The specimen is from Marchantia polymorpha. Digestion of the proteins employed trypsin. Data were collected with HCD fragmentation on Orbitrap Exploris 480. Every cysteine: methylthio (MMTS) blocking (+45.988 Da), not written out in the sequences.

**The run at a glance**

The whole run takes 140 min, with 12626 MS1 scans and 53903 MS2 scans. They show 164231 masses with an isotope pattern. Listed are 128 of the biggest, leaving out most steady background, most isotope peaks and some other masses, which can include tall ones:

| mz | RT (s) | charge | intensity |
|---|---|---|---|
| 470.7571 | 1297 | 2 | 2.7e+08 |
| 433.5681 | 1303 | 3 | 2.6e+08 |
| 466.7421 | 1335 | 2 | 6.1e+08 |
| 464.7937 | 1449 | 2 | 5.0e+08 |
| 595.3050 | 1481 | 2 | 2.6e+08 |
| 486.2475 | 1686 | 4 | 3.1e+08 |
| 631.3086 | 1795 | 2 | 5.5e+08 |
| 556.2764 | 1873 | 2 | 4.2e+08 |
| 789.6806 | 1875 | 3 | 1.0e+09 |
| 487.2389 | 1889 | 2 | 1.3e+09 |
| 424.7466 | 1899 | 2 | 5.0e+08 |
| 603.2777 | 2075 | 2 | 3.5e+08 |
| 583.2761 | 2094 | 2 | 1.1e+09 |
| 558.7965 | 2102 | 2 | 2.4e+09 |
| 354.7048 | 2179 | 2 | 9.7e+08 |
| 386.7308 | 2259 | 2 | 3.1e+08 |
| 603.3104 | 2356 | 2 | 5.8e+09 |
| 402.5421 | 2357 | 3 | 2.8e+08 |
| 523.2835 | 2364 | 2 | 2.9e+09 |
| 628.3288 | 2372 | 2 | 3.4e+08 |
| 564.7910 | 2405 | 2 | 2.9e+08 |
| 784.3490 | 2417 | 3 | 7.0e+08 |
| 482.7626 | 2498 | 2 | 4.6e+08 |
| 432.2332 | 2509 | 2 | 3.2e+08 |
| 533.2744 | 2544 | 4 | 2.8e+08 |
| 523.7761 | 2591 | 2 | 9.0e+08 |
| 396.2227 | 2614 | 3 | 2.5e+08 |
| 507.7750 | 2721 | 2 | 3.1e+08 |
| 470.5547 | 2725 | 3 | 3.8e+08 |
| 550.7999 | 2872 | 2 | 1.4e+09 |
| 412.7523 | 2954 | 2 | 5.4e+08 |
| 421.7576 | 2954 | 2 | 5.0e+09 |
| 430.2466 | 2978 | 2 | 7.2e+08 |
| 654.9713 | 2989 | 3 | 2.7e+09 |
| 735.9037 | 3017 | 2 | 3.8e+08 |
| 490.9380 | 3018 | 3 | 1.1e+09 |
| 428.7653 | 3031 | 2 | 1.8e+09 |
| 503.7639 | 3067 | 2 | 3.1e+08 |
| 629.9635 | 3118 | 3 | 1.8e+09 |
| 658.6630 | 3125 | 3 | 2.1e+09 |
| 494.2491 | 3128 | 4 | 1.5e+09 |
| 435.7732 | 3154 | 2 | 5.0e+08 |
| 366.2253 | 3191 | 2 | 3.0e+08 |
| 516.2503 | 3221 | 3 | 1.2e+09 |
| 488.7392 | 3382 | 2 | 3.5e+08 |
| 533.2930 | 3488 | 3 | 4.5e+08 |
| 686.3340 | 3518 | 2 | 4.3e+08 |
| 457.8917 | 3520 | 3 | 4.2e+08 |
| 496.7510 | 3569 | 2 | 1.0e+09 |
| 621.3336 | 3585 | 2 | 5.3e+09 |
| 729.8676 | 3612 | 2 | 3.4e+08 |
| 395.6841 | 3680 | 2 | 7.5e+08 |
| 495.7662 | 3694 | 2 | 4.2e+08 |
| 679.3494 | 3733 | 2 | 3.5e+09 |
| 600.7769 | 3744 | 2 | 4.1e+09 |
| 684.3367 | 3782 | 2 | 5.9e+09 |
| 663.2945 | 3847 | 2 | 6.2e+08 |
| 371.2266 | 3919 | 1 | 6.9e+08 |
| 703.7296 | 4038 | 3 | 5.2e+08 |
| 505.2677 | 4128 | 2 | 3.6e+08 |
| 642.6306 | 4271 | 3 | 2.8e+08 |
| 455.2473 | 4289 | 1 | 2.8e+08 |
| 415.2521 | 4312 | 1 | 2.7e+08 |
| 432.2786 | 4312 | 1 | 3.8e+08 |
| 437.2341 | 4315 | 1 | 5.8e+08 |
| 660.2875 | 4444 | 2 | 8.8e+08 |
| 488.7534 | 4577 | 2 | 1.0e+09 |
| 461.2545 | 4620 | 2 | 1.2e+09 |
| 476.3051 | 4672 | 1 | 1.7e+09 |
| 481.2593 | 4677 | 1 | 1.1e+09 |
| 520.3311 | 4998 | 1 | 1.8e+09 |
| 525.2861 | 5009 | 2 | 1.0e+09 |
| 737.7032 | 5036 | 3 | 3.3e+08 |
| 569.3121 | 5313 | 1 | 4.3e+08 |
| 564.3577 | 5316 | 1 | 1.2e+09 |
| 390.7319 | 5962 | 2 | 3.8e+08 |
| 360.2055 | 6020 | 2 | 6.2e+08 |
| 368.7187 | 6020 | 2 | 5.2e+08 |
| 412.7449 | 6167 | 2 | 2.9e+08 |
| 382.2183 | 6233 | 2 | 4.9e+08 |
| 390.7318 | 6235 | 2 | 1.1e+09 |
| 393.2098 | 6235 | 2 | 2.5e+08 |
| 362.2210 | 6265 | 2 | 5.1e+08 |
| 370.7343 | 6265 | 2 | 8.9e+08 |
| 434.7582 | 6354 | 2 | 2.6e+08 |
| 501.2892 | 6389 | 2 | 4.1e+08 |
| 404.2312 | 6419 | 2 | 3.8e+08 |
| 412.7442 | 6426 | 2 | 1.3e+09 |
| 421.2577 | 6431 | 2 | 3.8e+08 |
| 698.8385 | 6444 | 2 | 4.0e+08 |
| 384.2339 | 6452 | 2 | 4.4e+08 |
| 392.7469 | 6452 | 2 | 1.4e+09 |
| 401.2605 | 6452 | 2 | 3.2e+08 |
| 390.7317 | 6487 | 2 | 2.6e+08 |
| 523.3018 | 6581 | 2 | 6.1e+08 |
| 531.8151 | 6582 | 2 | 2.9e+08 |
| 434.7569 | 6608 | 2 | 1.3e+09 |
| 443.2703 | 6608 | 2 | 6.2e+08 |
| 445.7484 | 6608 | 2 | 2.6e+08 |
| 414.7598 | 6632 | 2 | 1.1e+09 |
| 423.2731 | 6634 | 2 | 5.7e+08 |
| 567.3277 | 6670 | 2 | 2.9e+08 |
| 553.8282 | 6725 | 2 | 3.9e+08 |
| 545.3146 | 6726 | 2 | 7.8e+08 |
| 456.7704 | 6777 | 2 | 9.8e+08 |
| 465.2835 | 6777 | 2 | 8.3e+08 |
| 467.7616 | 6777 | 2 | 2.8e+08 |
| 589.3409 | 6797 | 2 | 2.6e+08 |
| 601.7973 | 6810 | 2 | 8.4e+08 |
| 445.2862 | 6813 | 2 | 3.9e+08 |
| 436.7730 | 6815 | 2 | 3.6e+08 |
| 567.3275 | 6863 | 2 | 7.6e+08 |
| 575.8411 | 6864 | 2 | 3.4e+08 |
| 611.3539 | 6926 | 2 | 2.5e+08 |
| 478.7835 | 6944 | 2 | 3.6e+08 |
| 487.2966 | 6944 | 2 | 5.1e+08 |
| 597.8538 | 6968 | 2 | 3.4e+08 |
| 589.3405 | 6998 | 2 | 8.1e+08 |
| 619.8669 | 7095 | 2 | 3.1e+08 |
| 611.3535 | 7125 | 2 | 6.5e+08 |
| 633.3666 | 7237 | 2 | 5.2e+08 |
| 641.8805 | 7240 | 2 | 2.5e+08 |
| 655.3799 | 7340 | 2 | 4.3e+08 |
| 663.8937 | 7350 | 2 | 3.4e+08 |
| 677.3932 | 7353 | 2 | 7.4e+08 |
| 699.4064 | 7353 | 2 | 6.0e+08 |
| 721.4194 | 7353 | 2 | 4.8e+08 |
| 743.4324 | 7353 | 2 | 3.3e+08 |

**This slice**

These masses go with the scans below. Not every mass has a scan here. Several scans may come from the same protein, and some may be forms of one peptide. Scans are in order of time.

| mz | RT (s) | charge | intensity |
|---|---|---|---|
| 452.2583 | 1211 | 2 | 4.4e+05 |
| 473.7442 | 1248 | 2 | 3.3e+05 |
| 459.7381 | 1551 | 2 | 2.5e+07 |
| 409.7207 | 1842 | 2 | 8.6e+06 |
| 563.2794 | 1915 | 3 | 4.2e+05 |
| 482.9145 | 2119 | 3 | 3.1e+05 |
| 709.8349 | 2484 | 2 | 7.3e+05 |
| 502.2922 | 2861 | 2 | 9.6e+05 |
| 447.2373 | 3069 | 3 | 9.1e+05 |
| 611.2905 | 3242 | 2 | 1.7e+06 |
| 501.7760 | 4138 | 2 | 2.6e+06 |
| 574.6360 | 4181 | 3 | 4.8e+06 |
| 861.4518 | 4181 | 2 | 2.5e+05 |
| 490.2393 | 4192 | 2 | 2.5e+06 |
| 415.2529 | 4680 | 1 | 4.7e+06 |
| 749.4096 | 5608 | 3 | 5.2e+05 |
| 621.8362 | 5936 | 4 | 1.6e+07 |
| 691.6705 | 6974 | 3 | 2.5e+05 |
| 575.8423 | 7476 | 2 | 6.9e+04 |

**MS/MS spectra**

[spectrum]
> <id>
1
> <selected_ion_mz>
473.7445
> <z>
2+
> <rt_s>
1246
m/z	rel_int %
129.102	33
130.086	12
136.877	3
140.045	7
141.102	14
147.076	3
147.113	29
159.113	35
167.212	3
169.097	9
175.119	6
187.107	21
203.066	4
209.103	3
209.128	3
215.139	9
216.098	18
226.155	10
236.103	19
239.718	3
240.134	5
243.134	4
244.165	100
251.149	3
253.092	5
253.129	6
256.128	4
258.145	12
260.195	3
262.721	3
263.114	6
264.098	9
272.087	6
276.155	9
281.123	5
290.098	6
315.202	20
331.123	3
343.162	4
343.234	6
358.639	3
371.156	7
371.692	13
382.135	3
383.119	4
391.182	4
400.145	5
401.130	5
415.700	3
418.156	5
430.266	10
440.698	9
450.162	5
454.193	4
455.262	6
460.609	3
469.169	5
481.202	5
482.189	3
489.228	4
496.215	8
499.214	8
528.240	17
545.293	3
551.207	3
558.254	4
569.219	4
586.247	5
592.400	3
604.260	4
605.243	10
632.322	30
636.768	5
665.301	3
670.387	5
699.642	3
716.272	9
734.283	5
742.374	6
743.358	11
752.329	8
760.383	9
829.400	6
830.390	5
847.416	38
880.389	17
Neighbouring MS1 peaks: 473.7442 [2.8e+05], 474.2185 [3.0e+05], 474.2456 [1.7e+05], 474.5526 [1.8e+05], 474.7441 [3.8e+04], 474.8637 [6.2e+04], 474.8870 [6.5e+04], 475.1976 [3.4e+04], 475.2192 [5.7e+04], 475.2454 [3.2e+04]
Identified fragments:
| m/z | ion |
|---|---|
| 147.113 | y1 +K |
| 244.165 | y2 +P |
| 343.234 | y3 +V |
| 430.266 | y4 +S |
| 545.293 | y5 +D |
| 632.322 | y6 +S |
| 760.383 | y7 +Q |
| 847.416 | y8 +S |
| 187.107 | b2 +VS |
| 604.260 | b6 |
| 129.102 | y1-H2O |
| 130.086 | y1-NH3 |
| 226.155 | y2-H2O |
| 742.374 | y7-H2O |
| 743.358 | y7-NH3 |
| 371.692 | y7-H2O++ |
| 829.400 | y8-H2O |
| 830.390 | y8-NH3 |
| 415.700 | y8-NH3++ |
| 169.097 | b2-H2O |
| 499.214 | b5-H2O |
| 586.247 | b6-H2O |
| 159.113 | a2 |
| 203.066 | internal-SD |
| 216.098 | internal-SQ |
| 272.087 | internal-SDS-H2O |
| 290.098 | internal-SDS |
| 331.123 | internal-QSD |
| 418.156 | internal-SQSD |
First choice: VSQSDSVPK - firm
Source protein: Uncharacterized protein (Mp_5g06580, A0AAF6BFM4)

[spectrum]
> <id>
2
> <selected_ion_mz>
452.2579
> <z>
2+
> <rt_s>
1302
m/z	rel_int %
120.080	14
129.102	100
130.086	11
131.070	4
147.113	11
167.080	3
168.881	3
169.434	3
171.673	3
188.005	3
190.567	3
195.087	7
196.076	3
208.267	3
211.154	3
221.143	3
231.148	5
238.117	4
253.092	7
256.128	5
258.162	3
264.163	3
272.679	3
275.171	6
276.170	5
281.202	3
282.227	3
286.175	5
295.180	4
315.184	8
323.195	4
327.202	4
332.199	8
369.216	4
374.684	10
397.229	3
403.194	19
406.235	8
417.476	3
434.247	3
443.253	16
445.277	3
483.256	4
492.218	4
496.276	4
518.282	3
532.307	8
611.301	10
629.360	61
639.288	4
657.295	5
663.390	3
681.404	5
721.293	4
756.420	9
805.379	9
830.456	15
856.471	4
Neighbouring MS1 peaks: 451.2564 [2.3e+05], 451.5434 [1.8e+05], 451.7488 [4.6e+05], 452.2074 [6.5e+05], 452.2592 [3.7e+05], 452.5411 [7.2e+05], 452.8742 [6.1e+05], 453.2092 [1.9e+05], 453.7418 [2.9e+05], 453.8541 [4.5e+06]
Identified fragments: none made
First choice: none found

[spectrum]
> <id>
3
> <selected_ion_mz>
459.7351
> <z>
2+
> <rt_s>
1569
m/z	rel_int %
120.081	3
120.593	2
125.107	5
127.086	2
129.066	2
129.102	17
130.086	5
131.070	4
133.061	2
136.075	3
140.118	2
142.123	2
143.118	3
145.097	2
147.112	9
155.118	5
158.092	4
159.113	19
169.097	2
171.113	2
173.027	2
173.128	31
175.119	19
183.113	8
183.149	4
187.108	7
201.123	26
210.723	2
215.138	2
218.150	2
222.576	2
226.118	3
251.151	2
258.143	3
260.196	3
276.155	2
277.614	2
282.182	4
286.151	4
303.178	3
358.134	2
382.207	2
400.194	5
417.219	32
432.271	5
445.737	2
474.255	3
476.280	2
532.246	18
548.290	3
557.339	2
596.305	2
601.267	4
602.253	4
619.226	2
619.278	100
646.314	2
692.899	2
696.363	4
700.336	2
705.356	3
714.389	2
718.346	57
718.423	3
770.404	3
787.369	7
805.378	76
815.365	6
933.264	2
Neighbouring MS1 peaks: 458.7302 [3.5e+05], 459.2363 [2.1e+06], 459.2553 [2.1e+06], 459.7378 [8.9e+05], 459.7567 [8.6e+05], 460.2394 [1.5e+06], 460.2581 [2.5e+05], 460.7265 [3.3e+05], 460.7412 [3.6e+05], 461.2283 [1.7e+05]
Identified fragments:
| m/z | ion |
|---|---|
| 175.119 | y1 +R |
| 303.178 | y2 +Q |
| 417.219 | y3 +N |
| 532.246 | y4 +D |
| 619.278 | y5 +S |
| 718.346 | y6 +V |
| 805.378 | y7 +S |
| 201.123 | b2 +LS |
| 158.092 | y1-NH3 |
| 286.151 | y2-NH3 |
| 400.194 | y3-NH3 |
| 601.267 | y5-H2O |
| 602.253 | y5-NH3 |
| 700.336 | y6-H2O |
| 787.369 | y7-H2O |
| 183.113 | b2-H2O |
| 282.182 | b3-H2O |
| 173.128 | a2 |
| 159.113 | internal-SV-CO |
| 169.097 | internal-SV-H2O |
| 187.108 | internal-SV |
| 358.134 | internal-DNQ |
First choice: LSVSDNQR - firm
Source protein: Uncharacterized protein (Mp_5g06580, A0AAF6BFM4)

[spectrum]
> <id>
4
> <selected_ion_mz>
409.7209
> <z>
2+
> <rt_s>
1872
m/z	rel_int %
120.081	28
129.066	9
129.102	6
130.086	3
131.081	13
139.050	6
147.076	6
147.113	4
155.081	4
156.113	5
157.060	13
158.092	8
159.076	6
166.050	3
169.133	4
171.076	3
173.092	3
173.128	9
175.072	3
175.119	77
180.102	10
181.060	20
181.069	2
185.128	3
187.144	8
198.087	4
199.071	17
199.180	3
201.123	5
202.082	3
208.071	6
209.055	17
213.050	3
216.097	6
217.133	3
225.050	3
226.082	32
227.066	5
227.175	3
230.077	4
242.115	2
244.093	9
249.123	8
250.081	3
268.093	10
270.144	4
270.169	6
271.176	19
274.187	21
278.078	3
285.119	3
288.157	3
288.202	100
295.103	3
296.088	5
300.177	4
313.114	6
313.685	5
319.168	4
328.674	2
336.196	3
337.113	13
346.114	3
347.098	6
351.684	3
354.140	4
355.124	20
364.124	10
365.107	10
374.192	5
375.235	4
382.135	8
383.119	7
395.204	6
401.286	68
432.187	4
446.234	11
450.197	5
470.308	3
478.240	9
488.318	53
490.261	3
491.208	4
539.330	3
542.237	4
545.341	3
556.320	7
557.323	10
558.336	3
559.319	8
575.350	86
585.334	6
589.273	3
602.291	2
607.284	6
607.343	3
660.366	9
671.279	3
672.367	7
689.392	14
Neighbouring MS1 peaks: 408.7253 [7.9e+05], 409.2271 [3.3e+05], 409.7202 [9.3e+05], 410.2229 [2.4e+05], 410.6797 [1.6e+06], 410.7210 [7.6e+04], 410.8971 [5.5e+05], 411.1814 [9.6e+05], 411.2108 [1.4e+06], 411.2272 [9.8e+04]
Identified fragments:
| m/z | ion |
|---|---|
| 175.119 | y1 +R |
| 288.202 | y2 +I |
| 401.286 | y3 +L |
| 488.318 | y4 +S |
| 575.350 | y5 +S |
| 689.392 | y6 +N |
| 244.093 | b2 +EN |
| 158.092 | y1-NH3 |
| 271.176 | y2-NH3 |
| 470.308 | y4-H2O |
| 672.367 | y6-NH3 |
| 336.196 | y6-H2O++ |
| 226.082 | b2-H2O |
| 227.066 | b2-NH3 |
| 313.114 | b3-H2O |
| 216.097 | a2 |
| 147.076 | internal-SS-CO |
| 157.060 | internal-SS-H2O |
| 173.128 | internal-SL-CO |
| 175.072 | internal-SS |
| 199.180 | internal-LI-CO |
| 201.123 | internal-SL |
| 202.082 | internal-NS |
| 227.175 | internal-LI |
| 270.144 | internal-SSL-H2O |
| 288.157 | internal-SSL |
First choice: ENSSLIR - tentative; ENSSILR - tentative
The I/L forms fit the peaks equally well.
Source protein: Palmitoyltransferase DHHC domain-containing protein (AXG93_4486s1040, A0A176WA20)

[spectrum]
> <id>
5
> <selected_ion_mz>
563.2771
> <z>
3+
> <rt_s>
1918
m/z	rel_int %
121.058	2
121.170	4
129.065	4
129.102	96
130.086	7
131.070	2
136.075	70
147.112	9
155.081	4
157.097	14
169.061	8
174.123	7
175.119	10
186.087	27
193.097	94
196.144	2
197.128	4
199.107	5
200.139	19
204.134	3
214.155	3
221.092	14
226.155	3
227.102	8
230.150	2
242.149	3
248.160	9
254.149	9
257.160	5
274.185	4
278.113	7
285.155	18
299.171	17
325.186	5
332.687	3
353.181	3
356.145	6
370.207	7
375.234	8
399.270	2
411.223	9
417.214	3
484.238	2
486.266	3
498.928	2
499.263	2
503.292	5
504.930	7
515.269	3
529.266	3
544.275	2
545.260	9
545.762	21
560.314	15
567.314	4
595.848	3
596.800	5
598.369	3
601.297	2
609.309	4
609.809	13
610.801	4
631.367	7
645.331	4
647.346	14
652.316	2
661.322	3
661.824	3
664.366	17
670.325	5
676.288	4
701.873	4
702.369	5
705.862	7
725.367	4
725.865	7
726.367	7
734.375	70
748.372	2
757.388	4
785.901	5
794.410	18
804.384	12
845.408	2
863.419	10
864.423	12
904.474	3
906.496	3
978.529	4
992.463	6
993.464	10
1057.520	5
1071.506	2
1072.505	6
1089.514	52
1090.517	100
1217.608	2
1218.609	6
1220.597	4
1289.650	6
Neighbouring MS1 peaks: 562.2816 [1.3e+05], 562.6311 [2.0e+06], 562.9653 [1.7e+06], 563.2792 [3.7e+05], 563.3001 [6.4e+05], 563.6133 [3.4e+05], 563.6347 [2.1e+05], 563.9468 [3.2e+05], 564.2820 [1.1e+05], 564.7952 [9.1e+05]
Identified fragments: none made
First choice: unknown
Seems to contain ions of: VGQLAKPEESSGQTVR [z=3] - b2 157.097, y1 175.119, y2 274.185, b3 285.155, y3 375.234, y4 503.292, y5 560.314, y6 647.346, y7 734.375, y8 863.419, y9 992.463, y10 1089.514, y11 1217.608

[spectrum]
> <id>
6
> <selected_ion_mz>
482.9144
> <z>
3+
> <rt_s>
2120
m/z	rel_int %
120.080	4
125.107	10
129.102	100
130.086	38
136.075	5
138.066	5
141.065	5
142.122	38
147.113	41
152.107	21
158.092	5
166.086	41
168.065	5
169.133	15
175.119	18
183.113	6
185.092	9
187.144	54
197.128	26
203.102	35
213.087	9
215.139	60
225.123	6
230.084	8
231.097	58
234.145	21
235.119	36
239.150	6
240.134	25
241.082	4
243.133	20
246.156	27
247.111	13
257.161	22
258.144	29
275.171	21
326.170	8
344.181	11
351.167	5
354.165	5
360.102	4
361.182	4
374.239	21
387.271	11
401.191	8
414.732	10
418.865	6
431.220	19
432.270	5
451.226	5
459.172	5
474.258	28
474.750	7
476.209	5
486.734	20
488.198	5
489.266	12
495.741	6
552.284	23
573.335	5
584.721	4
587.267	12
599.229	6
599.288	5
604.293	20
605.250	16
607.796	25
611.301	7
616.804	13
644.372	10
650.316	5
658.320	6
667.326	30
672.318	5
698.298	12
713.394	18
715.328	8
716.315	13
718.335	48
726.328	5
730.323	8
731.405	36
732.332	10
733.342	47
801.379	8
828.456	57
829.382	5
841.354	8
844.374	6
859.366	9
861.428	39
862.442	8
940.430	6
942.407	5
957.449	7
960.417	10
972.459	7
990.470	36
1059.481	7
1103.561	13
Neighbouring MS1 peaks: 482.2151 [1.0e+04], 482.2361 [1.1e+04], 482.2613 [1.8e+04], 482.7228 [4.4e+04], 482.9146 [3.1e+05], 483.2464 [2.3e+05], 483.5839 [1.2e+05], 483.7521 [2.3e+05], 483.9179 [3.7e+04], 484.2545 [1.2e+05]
Identified fragments:
| m/z | ion |
|---|---|
| 147.113 | y1 +K |
| 275.171 | y2 +Q |
| 374.239 | y3 +V |
| 489.266 | y4 +D |
| 604.293 | y5 +D |
| 733.342 | y6 +E |
| 861.428 | y7 +K |
| 431.220 | y7++ |
| 990.470 | y8 +E |
| 495.741 | y8++ |
| 1103.561 | y9 +L |
| 552.284 | y9++ |
| 616.804 | y10++ +E |
| 667.326 | y11++ +T |
| 215.139 | b2 +LT |
| 344.181 | b3 +E |
| 129.102 | y1-H2O |
| 130.086 | y1-NH3 |
| 257.161 | y2-H2O |
| 258.144 | y2-NH3 |
| 587.267 | y5-NH3 |
| 715.328 | y6-H2O |
| 716.315 | y6-NH3 |
| 972.459 | y8-H2O |
| 486.734 | y8-H2O++ |
| 607.796 | y10-H2O++ |
| 658.320 | y11-H2O++ |
| 197.128 | b2-H2O |
| 326.170 | b3-H2O |
| 187.144 | a2 |
| 360.102 | internal-EDD |
| 459.172 | internal-EDDV |
| 488.198 | internal-KEDD |
First choice: LTELEKEDDVQK - firm
Source protein: Autophagy-related protein 16 domain-containing protein (AXG93_4201s1020, A0A176WBJ5)

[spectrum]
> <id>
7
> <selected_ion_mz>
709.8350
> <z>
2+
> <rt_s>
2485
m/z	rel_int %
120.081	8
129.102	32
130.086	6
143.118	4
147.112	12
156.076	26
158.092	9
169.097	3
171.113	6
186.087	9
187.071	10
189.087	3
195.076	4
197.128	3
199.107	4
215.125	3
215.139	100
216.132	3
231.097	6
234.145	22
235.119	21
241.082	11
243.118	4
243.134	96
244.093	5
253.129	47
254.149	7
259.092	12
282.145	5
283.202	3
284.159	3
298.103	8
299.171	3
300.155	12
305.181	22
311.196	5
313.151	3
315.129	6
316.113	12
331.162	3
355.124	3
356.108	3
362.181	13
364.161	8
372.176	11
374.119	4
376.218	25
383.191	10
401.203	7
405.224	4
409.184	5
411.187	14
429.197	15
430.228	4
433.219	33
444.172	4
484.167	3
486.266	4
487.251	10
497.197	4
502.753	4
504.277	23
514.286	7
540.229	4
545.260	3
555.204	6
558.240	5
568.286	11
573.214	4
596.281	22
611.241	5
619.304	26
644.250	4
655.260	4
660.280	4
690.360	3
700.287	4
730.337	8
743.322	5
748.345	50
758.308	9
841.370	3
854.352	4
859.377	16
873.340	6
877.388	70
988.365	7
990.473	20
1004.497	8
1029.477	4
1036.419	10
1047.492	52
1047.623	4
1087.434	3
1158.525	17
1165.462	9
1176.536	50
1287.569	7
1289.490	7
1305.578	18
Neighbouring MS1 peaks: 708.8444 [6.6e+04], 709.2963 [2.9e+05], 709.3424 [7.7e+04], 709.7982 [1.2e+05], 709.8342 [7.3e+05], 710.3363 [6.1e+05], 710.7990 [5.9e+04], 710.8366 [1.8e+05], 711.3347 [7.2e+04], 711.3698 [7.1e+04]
Identified fragments:
| m/z | ion |
|---|---|
| 147.112 | y1 +K |
| 234.145 | y2 +S |
| 305.181 | y3 +A |
| 376.218 | y4 +A |
| 504.277 | y5 +Q |
| 619.304 | y6 +D |
| 748.345 | y7 +E |
| 877.388 | y8 +E |
| 990.473 | y9 +L |
| 1047.492 | y10 +G |
| 1176.536 | y11 +E |
| 1305.578 | y12 +E |
| 243.134 | b2 +IE |
| 372.176 | b3 +E |
| 429.197 | b4 +G |
| 129.102 | y1-H2O |
| 130.086 | y1-NH3 |
| 216.132 | y2-H2O |
| 486.266 | y5-H2O |
| 487.251 | y5-NH3 |
| 730.337 | y7-H2O |
| 859.377 | y8-H2O |
| 1029.477 | y10-H2O |
| 1158.525 | y11-H2O |
| 1287.569 | y12-H2O |
| 411.187 | b4-H2O |
| 215.139 | a2 |
| 401.203 | a4 |
| 143.118 | internal-GL-CO |
| 171.113 | internal-GL |
| 187.071 | internal-EG |
| 231.097 | internal-EE-CO |
| 241.082 | internal-EE-H2O |
| 244.093 | internal-DQ |
| 259.092 | internal-EE |
| 282.145 | internal-EGL-H2O |
| 298.103 | internal-EEG-H2O |
| 300.155 | internal-EGL |
| 315.129 | internal-DQA |
| 316.113 | internal-EEG |
| 356.108 | internal-EED-H2O |
| 374.119 | internal-EED |
| 444.172 | internal-EDQA |
First choice: IEEGLEEDQAASK - firm
Source protein: Uncharacterized protein (AXG93_2931s1130, A0A176VWZ8)

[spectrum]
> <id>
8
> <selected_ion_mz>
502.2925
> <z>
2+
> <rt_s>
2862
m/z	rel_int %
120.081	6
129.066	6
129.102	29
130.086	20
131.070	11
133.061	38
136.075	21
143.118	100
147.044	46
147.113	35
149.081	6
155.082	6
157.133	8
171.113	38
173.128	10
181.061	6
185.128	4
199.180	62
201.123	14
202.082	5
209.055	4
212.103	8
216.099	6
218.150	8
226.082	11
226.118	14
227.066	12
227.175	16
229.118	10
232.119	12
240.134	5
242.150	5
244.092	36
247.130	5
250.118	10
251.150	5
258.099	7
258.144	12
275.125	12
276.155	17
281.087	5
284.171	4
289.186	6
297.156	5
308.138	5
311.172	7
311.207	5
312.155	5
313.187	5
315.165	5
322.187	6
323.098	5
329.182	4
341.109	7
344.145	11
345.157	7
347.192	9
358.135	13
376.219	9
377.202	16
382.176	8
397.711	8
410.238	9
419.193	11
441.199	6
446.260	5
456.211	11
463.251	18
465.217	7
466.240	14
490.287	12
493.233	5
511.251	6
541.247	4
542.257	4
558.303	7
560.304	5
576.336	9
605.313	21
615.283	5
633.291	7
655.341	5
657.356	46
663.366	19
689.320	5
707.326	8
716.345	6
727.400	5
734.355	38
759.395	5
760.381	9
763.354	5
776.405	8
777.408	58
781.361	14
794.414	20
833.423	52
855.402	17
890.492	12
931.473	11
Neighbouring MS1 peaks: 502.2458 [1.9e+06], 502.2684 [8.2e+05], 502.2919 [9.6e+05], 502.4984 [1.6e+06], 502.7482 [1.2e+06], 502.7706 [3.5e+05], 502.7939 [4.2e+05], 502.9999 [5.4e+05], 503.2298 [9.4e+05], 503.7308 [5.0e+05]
Identified fragments:
| m/z | ion |
|---|---|
| 147.113 | y1 +K |
| 218.150 | y2 +A |
| 289.186 | y3 +A |
| 376.219 | y4 +S |
| 463.251 | y5 +S |
| 576.336 | y6 +L |
| 663.366 | y7 +S |
| 777.408 | y8 +N |
| 890.492 | y9 +L |
| 227.175 | b2 +LL |
| 129.102 | y1-H2O |
| 130.086 | y1-NH3 |
| 201.123 | y2-NH3 |
| 759.395 | y8-H2O |
| 760.381 | y8-NH3 |
| 410.238 | b4-H2O |
| 199.180 | a2 |
| 297.156 | internal-LNS-H2O |
| 315.165 | internal-LNS |
First choice: LLNSLSSAAK - firm
Source protein: Protein root UVB sensitive 1, chloroplastic (AXG93_2587s1460, A0A176WS49)

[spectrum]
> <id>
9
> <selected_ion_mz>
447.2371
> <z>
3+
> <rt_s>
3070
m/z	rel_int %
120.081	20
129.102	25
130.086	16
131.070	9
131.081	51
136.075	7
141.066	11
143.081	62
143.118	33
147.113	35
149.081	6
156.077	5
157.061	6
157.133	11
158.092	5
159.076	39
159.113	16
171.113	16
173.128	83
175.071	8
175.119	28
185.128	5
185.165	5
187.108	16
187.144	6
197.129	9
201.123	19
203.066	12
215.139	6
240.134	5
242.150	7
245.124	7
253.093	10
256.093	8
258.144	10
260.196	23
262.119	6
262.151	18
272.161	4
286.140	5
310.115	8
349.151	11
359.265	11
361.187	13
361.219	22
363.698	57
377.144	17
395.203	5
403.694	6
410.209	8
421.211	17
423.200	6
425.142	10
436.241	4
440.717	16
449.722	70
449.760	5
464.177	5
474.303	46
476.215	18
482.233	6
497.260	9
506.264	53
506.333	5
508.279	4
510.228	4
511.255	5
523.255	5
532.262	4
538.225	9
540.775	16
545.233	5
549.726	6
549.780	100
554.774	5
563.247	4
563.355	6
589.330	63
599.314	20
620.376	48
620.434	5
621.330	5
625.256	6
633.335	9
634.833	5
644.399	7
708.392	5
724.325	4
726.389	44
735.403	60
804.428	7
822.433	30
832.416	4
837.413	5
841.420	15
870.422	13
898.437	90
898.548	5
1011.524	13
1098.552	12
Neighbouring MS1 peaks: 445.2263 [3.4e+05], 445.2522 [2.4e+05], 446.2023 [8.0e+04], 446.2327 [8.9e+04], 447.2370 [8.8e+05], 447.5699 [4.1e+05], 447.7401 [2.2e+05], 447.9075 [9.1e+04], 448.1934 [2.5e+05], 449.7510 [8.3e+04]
Identified fragments:
| m/z | ion |
|---|---|
| 175.119 | y1 +R |
| 262.151 | y2 +S |
| 361.219 | y3 +V |
| 474.303 | y4 +I |
| 589.330 | y5 +D |
| 726.389 | y6 +H |
| 363.698 | y6++ |
| 841.420 | y7 +D |
| 421.211 | y7++ |
| 898.437 | y8 +G |
| 449.722 | y8++ |
| 1011.524 | y9 +L |
| 506.264 | y9++ |
| 1098.552 | y10 +S |
| 549.780 | y10++ |
| 599.314 | y11++ +V |
| 634.833 | y12++ +A |
| 143.081 | b2 +AA |
| 242.150 | b3 +V |
| 158.092 | y1-NH3 |
| 245.124 | y2-NH3 |
| 440.717 | y8-H2O++ |
| 497.260 | y9-H2O++ |
| 540.775 | y10-H2O++ |
| 143.118 | internal-AV-CO |
| 159.113 | internal-VS-CO |
| 171.113 | internal-AV |
| 173.128 | internal-SL-CO |
| 187.108 | internal-VS |
| 201.123 | internal-SL |
| 240.134 | internal-AVS-H2O |
| 253.093 | internal-DH |
| 258.144 | internal-AVS |
| 286.140 | internal-LGD |
| 310.115 | internal-GDH |
| 423.200 | internal-LGDH |
| 425.142 | internal-GDHD |
First choice: AAVSLGDHDIVSR - firm
Source protein: Uncharacterized protein (AXG93_2931s1130, A0A176VWZ8)

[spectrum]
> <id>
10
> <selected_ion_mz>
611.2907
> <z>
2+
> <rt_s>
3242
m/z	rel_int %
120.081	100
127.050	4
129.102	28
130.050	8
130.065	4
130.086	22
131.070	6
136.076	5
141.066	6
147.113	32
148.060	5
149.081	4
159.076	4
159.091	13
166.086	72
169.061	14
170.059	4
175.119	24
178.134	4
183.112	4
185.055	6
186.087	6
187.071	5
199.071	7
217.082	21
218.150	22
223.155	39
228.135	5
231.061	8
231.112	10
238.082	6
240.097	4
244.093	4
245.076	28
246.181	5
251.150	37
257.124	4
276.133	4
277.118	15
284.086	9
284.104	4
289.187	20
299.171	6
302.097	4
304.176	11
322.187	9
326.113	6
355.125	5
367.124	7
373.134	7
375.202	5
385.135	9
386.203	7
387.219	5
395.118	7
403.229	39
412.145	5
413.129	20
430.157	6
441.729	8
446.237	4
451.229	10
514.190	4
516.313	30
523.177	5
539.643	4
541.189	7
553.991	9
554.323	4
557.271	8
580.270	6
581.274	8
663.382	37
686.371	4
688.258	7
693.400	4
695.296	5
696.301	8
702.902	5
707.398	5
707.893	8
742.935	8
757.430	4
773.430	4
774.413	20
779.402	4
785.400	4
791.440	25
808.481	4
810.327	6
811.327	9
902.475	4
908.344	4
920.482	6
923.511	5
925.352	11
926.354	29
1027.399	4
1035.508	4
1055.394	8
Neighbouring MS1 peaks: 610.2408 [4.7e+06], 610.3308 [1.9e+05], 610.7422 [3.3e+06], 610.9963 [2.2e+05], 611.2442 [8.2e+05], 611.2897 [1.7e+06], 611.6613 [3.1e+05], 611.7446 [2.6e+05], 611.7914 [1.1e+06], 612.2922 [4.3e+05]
Identified fragments: none made
First choice: no confident match

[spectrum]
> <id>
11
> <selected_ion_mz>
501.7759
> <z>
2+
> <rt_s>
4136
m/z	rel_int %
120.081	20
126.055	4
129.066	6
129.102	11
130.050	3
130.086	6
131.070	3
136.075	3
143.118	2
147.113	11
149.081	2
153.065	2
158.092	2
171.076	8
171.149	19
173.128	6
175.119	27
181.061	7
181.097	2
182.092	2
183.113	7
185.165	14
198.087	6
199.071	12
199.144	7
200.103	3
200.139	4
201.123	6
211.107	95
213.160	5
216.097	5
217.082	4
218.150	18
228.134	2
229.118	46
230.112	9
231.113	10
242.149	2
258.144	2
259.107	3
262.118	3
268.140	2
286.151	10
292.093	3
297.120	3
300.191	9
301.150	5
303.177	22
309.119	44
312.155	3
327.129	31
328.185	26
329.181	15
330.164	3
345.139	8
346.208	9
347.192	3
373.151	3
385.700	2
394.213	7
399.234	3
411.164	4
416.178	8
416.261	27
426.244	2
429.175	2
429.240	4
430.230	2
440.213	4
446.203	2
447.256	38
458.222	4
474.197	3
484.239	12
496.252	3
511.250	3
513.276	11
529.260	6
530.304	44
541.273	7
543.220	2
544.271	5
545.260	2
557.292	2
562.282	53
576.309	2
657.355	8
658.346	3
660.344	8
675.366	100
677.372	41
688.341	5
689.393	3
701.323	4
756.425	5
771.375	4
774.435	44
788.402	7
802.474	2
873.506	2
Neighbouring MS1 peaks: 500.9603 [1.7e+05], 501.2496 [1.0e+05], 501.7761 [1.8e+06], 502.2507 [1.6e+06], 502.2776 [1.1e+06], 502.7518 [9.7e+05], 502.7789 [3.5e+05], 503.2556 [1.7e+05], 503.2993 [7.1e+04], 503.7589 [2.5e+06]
Identified fragments:
| m/z | ion |
|---|---|
| 147.113 | y1 +K |
| 218.150 | y2 +A |
| 346.208 | y3 +Q |
| 447.256 | y4 +T |
| 562.282 | y5 +D |
| 675.366 | y6 +L |
| 774.435 | y7 +V |
| 873.506 | y8 +V |
| 130.050 | b1 +[Acetyl]-S |
| 229.118 | b2 +V |
| 328.185 | b3 +V |
| 129.102 | y1-H2O |
| 130.086 | y1-NH3 |
| 200.139 | y2-H2O |
| 329.181 | y3-NH3 |
| 429.240 | y4-H2O |
| 430.230 | y4-NH3 |
| 544.271 | y5-H2O |
| 545.260 | y5-NH3 |
| 658.346 | y6-NH3 |
| 756.425 | y7-H2O |
| 211.107 | b2-H2O |
| 201.123 | a2 |
| 300.191 | a3 |
| 171.149 | internal-VV-CO |
| 185.165 | internal-VL-CO |
| 199.071 | internal-DT-H2O |
| 199.144 | internal-VV |
| 200.103 | internal-QA |
| 213.160 | internal-VL |
| 217.082 | internal-DT |
| 230.112 | internal-TQ |
| 301.150 | internal-TQA |
| 312.155 | internal-LDT-H2O |
| 327.129 | internal-DTQ-H2O |
| 330.164 | internal-LDT |
| 345.139 | internal-DTQ |
| 416.178 | internal-DTQA |
| 458.222 | internal-LDTQ |
First choice: [Acetyl]-SVVLDTQAK - firm
Source protein: CCHC-type domain-containing protein (AXG93_2415s1580, A0A176VXF6)

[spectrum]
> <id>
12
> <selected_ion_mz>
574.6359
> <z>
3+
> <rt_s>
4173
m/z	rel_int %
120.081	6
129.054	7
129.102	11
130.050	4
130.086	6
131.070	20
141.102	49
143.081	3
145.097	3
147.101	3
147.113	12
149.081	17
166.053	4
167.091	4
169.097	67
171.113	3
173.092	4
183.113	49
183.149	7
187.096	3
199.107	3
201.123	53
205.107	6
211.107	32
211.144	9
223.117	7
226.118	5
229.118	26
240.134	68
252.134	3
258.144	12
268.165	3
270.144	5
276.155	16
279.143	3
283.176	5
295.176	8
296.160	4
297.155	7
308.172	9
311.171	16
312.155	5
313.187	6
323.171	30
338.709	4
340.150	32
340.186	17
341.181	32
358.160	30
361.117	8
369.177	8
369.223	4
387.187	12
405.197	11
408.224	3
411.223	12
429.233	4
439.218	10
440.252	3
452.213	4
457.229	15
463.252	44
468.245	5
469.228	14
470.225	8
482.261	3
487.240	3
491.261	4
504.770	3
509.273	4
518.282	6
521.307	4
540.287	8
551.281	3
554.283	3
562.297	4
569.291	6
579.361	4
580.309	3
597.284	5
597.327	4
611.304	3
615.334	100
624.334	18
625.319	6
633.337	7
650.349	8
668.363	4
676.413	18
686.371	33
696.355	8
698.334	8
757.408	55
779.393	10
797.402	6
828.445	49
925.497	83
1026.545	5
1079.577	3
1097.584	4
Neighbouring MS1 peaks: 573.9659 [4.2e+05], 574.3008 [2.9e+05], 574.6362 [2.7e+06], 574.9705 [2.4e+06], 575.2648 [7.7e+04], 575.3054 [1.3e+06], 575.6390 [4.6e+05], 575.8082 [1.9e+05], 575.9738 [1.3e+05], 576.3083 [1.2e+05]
Identified fragments:
| m/z | ion |
|---|---|
| 147.113 | y1 +K |
| 276.155 | y2 +E |
| 405.197 | y3 +E |
| 518.282 | y4 +L |
| 615.334 | y5 +P |
| 308.172 | y5++ |
| 686.371 | y6 +A |
| 757.408 | y7 +A |
| 828.445 | y8 +A |
| 925.497 | y9 +P |
| 463.252 | y9++ |
| 1026.545 | y10 +T |
| 1097.584 | y11 +A |
| 633.337 | y13++ +PA |
| 229.118 | b2 +EV |
| 358.160 | b3 +E |
| 457.229 | b4 +V |
| 554.283 | b5 +P |
| 625.319 | b6 +A |
| 696.355 | b7 +A |
| 797.402 | b8 +T |
| 129.102 | y1-H2O |
| 130.086 | y1-NH3 |
| 258.144 | y2-H2O |
| 387.187 | y3-H2O |
| 597.327 | y5-H2O |
| 668.363 | y6-H2O |
| 504.770 | y10-H2O++ |
| 1079.577 | y11-H2O |
| 540.287 | y11-H2O++ |
| 624.334 | y13-H2O++ |
| 211.107 | b2-H2O |
| 340.150 | b3-H2O |
| 439.218 | b4-H2O |
| 779.393 | b8-H2O |
| 201.123 | a2 |
| 429.233 | a4 |
| 141.102 | internal-PA-CO |
| 143.081 | internal-AA |
| 145.097 | internal-AT-CO |
| 169.097 | internal-PA |
| 171.113 | internal-TP-CO |
| 173.092 | internal-AT |
| 183.149 | internal-PL-CO |
| 199.107 | internal-TP |
| 211.144 | internal-PL |
| 240.134 | internal-PAA |
| 252.134 | internal-ATP-H2O |
| 268.165 | internal-VPA |
| 270.144 | internal-ATP |
| 311.171 | internal-PAAA |
| 340.186 | internal-PLE |
| 341.181 | internal-PAAT |
| 408.224 | internal-PAAAP |
| 411.223 | internal-APLE |
| 469.228 | internal-PLEE |
| 509.273 | internal-PAATPA |
| 521.307 | internal-PAAAPL |
First choice: EVEVPAATPAAAPLEEK - firm
Source protein: Plasma membrane-associated cation-binding protein 1 (AXG93_4698s1220, A0A176VJD4)

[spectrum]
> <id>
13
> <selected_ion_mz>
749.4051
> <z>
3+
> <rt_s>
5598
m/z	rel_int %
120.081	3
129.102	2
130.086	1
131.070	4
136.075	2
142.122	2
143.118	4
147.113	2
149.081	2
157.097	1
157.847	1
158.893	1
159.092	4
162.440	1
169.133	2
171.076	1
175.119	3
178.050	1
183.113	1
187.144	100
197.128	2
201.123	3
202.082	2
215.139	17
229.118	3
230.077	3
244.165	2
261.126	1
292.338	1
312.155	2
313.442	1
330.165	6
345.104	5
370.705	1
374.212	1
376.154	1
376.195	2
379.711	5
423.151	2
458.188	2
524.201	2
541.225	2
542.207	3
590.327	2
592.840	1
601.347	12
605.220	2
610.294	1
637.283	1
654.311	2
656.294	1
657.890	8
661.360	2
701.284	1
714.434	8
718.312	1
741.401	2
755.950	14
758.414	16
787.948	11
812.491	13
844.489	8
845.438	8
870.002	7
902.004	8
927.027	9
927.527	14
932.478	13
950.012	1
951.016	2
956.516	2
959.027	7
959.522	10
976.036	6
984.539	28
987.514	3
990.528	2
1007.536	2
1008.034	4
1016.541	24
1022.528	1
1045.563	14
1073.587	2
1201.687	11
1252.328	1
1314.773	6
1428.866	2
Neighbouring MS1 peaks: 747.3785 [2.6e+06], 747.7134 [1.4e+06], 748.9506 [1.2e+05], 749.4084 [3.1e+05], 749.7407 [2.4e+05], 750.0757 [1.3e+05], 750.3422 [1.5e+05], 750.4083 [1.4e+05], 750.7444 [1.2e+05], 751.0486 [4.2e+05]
Identified fragments: none made
First choice: no peptide assigned

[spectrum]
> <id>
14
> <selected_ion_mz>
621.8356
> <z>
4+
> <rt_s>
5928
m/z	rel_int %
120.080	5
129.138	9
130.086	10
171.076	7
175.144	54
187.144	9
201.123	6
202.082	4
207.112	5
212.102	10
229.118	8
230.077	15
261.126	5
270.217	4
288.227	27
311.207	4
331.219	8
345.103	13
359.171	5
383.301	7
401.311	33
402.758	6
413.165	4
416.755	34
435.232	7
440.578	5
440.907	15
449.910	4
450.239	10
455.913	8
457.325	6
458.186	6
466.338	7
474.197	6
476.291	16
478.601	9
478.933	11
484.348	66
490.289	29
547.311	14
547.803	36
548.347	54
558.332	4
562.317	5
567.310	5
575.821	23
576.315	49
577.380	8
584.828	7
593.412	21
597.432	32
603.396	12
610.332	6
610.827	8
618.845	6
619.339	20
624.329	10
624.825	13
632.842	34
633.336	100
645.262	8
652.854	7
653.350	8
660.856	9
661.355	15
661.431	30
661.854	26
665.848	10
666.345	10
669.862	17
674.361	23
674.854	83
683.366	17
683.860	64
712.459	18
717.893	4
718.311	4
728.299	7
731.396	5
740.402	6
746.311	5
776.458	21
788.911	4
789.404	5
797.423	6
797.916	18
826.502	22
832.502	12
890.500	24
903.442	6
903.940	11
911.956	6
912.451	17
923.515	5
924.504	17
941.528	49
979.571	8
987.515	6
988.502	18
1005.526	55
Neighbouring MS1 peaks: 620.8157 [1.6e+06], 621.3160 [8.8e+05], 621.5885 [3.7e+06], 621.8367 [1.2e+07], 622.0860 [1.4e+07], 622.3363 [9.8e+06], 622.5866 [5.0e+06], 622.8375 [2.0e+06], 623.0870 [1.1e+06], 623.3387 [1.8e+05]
Identified fragments: none made
First choice: none found

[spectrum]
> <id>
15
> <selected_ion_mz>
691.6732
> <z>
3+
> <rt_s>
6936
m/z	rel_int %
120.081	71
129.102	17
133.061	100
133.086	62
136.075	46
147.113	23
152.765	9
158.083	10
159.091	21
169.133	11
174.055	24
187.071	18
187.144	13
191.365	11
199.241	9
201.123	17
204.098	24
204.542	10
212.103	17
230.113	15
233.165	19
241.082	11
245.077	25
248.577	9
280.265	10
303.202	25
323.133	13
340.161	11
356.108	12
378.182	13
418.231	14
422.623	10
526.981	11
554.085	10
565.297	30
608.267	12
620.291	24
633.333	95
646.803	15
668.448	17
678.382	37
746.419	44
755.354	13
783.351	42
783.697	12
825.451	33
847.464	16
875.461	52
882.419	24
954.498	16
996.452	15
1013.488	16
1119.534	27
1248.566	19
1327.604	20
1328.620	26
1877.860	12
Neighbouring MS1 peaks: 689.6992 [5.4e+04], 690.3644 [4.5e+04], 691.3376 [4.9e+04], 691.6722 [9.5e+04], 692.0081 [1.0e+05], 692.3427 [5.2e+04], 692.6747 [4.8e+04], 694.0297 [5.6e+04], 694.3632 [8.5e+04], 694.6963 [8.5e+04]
Identified fragments:
| m/z | ion |
|---|---|
| 147.113 | y1 +K |
| 303.202 | y3 +GV |
| 418.231 | y4 +D |
| 565.297 | y5 +F |
| 678.382 | y6 +L |
| 825.451 | y7 +F |
| 954.498 | y8 +E |
| 1327.604 | y11 +EED |
| 633.333 | b5 |
| 746.419 | b6 +L |
| 875.461 | b7 +E |
| 1119.534 | b9 +ED |
| 1248.566 | b10 +E |
| 129.102 | y1-H2O |
| 847.464 | a7 |
| 120.081 | imm. F |
First choice: RFITDLEEDEFLFDGVK - firm
Source protein: Protein root UVB sensitive 1, chloroplastic (AXG93_2587s1460, A0A176WS49)

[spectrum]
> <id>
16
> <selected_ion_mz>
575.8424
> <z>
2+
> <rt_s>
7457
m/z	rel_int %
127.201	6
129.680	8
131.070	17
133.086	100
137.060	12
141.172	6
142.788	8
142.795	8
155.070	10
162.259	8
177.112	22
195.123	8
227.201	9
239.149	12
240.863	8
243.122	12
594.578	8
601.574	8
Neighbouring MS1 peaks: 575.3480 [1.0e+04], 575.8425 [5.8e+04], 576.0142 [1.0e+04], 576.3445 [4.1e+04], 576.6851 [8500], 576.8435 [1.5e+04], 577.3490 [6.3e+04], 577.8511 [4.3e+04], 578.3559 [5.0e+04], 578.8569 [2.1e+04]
Identified fragments: none made
First choice: unassigned

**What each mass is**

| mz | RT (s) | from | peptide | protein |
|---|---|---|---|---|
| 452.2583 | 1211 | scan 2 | not assigned | - |
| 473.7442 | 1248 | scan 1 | VSQSDSVPK | Uncharacterized protein (A0AAF6BFM4) |
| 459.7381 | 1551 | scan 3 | LSVSDNQR | Uncharacterized protein (A0AAF6BFM4) |
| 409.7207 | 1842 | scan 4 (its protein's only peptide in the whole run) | ENSSLIR (I or L uncertain) | Palmitoyltransferase DHHC domain-containing protein (A0A176WA20) (rests on one peptide) |
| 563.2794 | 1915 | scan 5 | not assigned | - |
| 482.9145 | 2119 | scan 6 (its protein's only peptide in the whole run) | LTELEKEDDVQK | Autophagy-related protein 16 domain-containing protein (A0A176WBJ5) (rests on one peptide) |
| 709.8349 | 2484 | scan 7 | IEEGLEEDQAASK | Uncharacterized protein (A0A176VWZ8) |
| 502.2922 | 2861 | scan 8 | LLNSLSSAAK | Protein root UVB sensitive 1, chloroplastic (A0A176WS49) |
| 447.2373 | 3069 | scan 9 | AAVSLGDHDIVSR | Uncharacterized protein (A0A176VWZ8) |
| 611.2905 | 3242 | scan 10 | not assigned | - |
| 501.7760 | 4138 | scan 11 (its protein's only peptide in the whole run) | [Acetyl]-SVVLDTQAK | CCHC-type domain-containing protein (A0A176VXF6) (rests on one peptide) |
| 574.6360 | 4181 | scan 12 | EVEVPAATPAAAPLEEK | Plasma membrane-associated cation-binding protein 1 (A0A176VJD4) |
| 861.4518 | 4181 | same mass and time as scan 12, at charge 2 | EVEVPAATPAAAPLEEK | Plasma membrane-associated cation-binding protein 1 (A0A176VJD4) |
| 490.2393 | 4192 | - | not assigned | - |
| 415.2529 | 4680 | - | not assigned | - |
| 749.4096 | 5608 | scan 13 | not assigned | - |
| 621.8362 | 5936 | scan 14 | not assigned | - |
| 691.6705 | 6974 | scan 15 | RFITDLEEDEFLFDGVK | Protein root UVB sensitive 1, chloroplastic (A0A176WS49) |
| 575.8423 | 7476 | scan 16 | not assigned | - |

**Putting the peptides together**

- Scans 1 and 3: 2 peptides of Uncharacterized protein (Mp_5g06580, A0AAF6BFM4). These scans cover residues 2121-2129 and 2193-2200 of its 7993 residues.
- Scans 7 and 9: 2 peptides of Uncharacterized protein (AXG93_2931s1130, A0A176VWZ8). These scans cover residues 29-41 and 80-92 of its 452 residues.
- Scans 8 and 15: 2 peptides of Protein root UVB sensitive 1, chloroplastic (AXG93_2587s1460, A0A176WS49). These scans cover residues 335-351 and 666-675 of its 821 residues.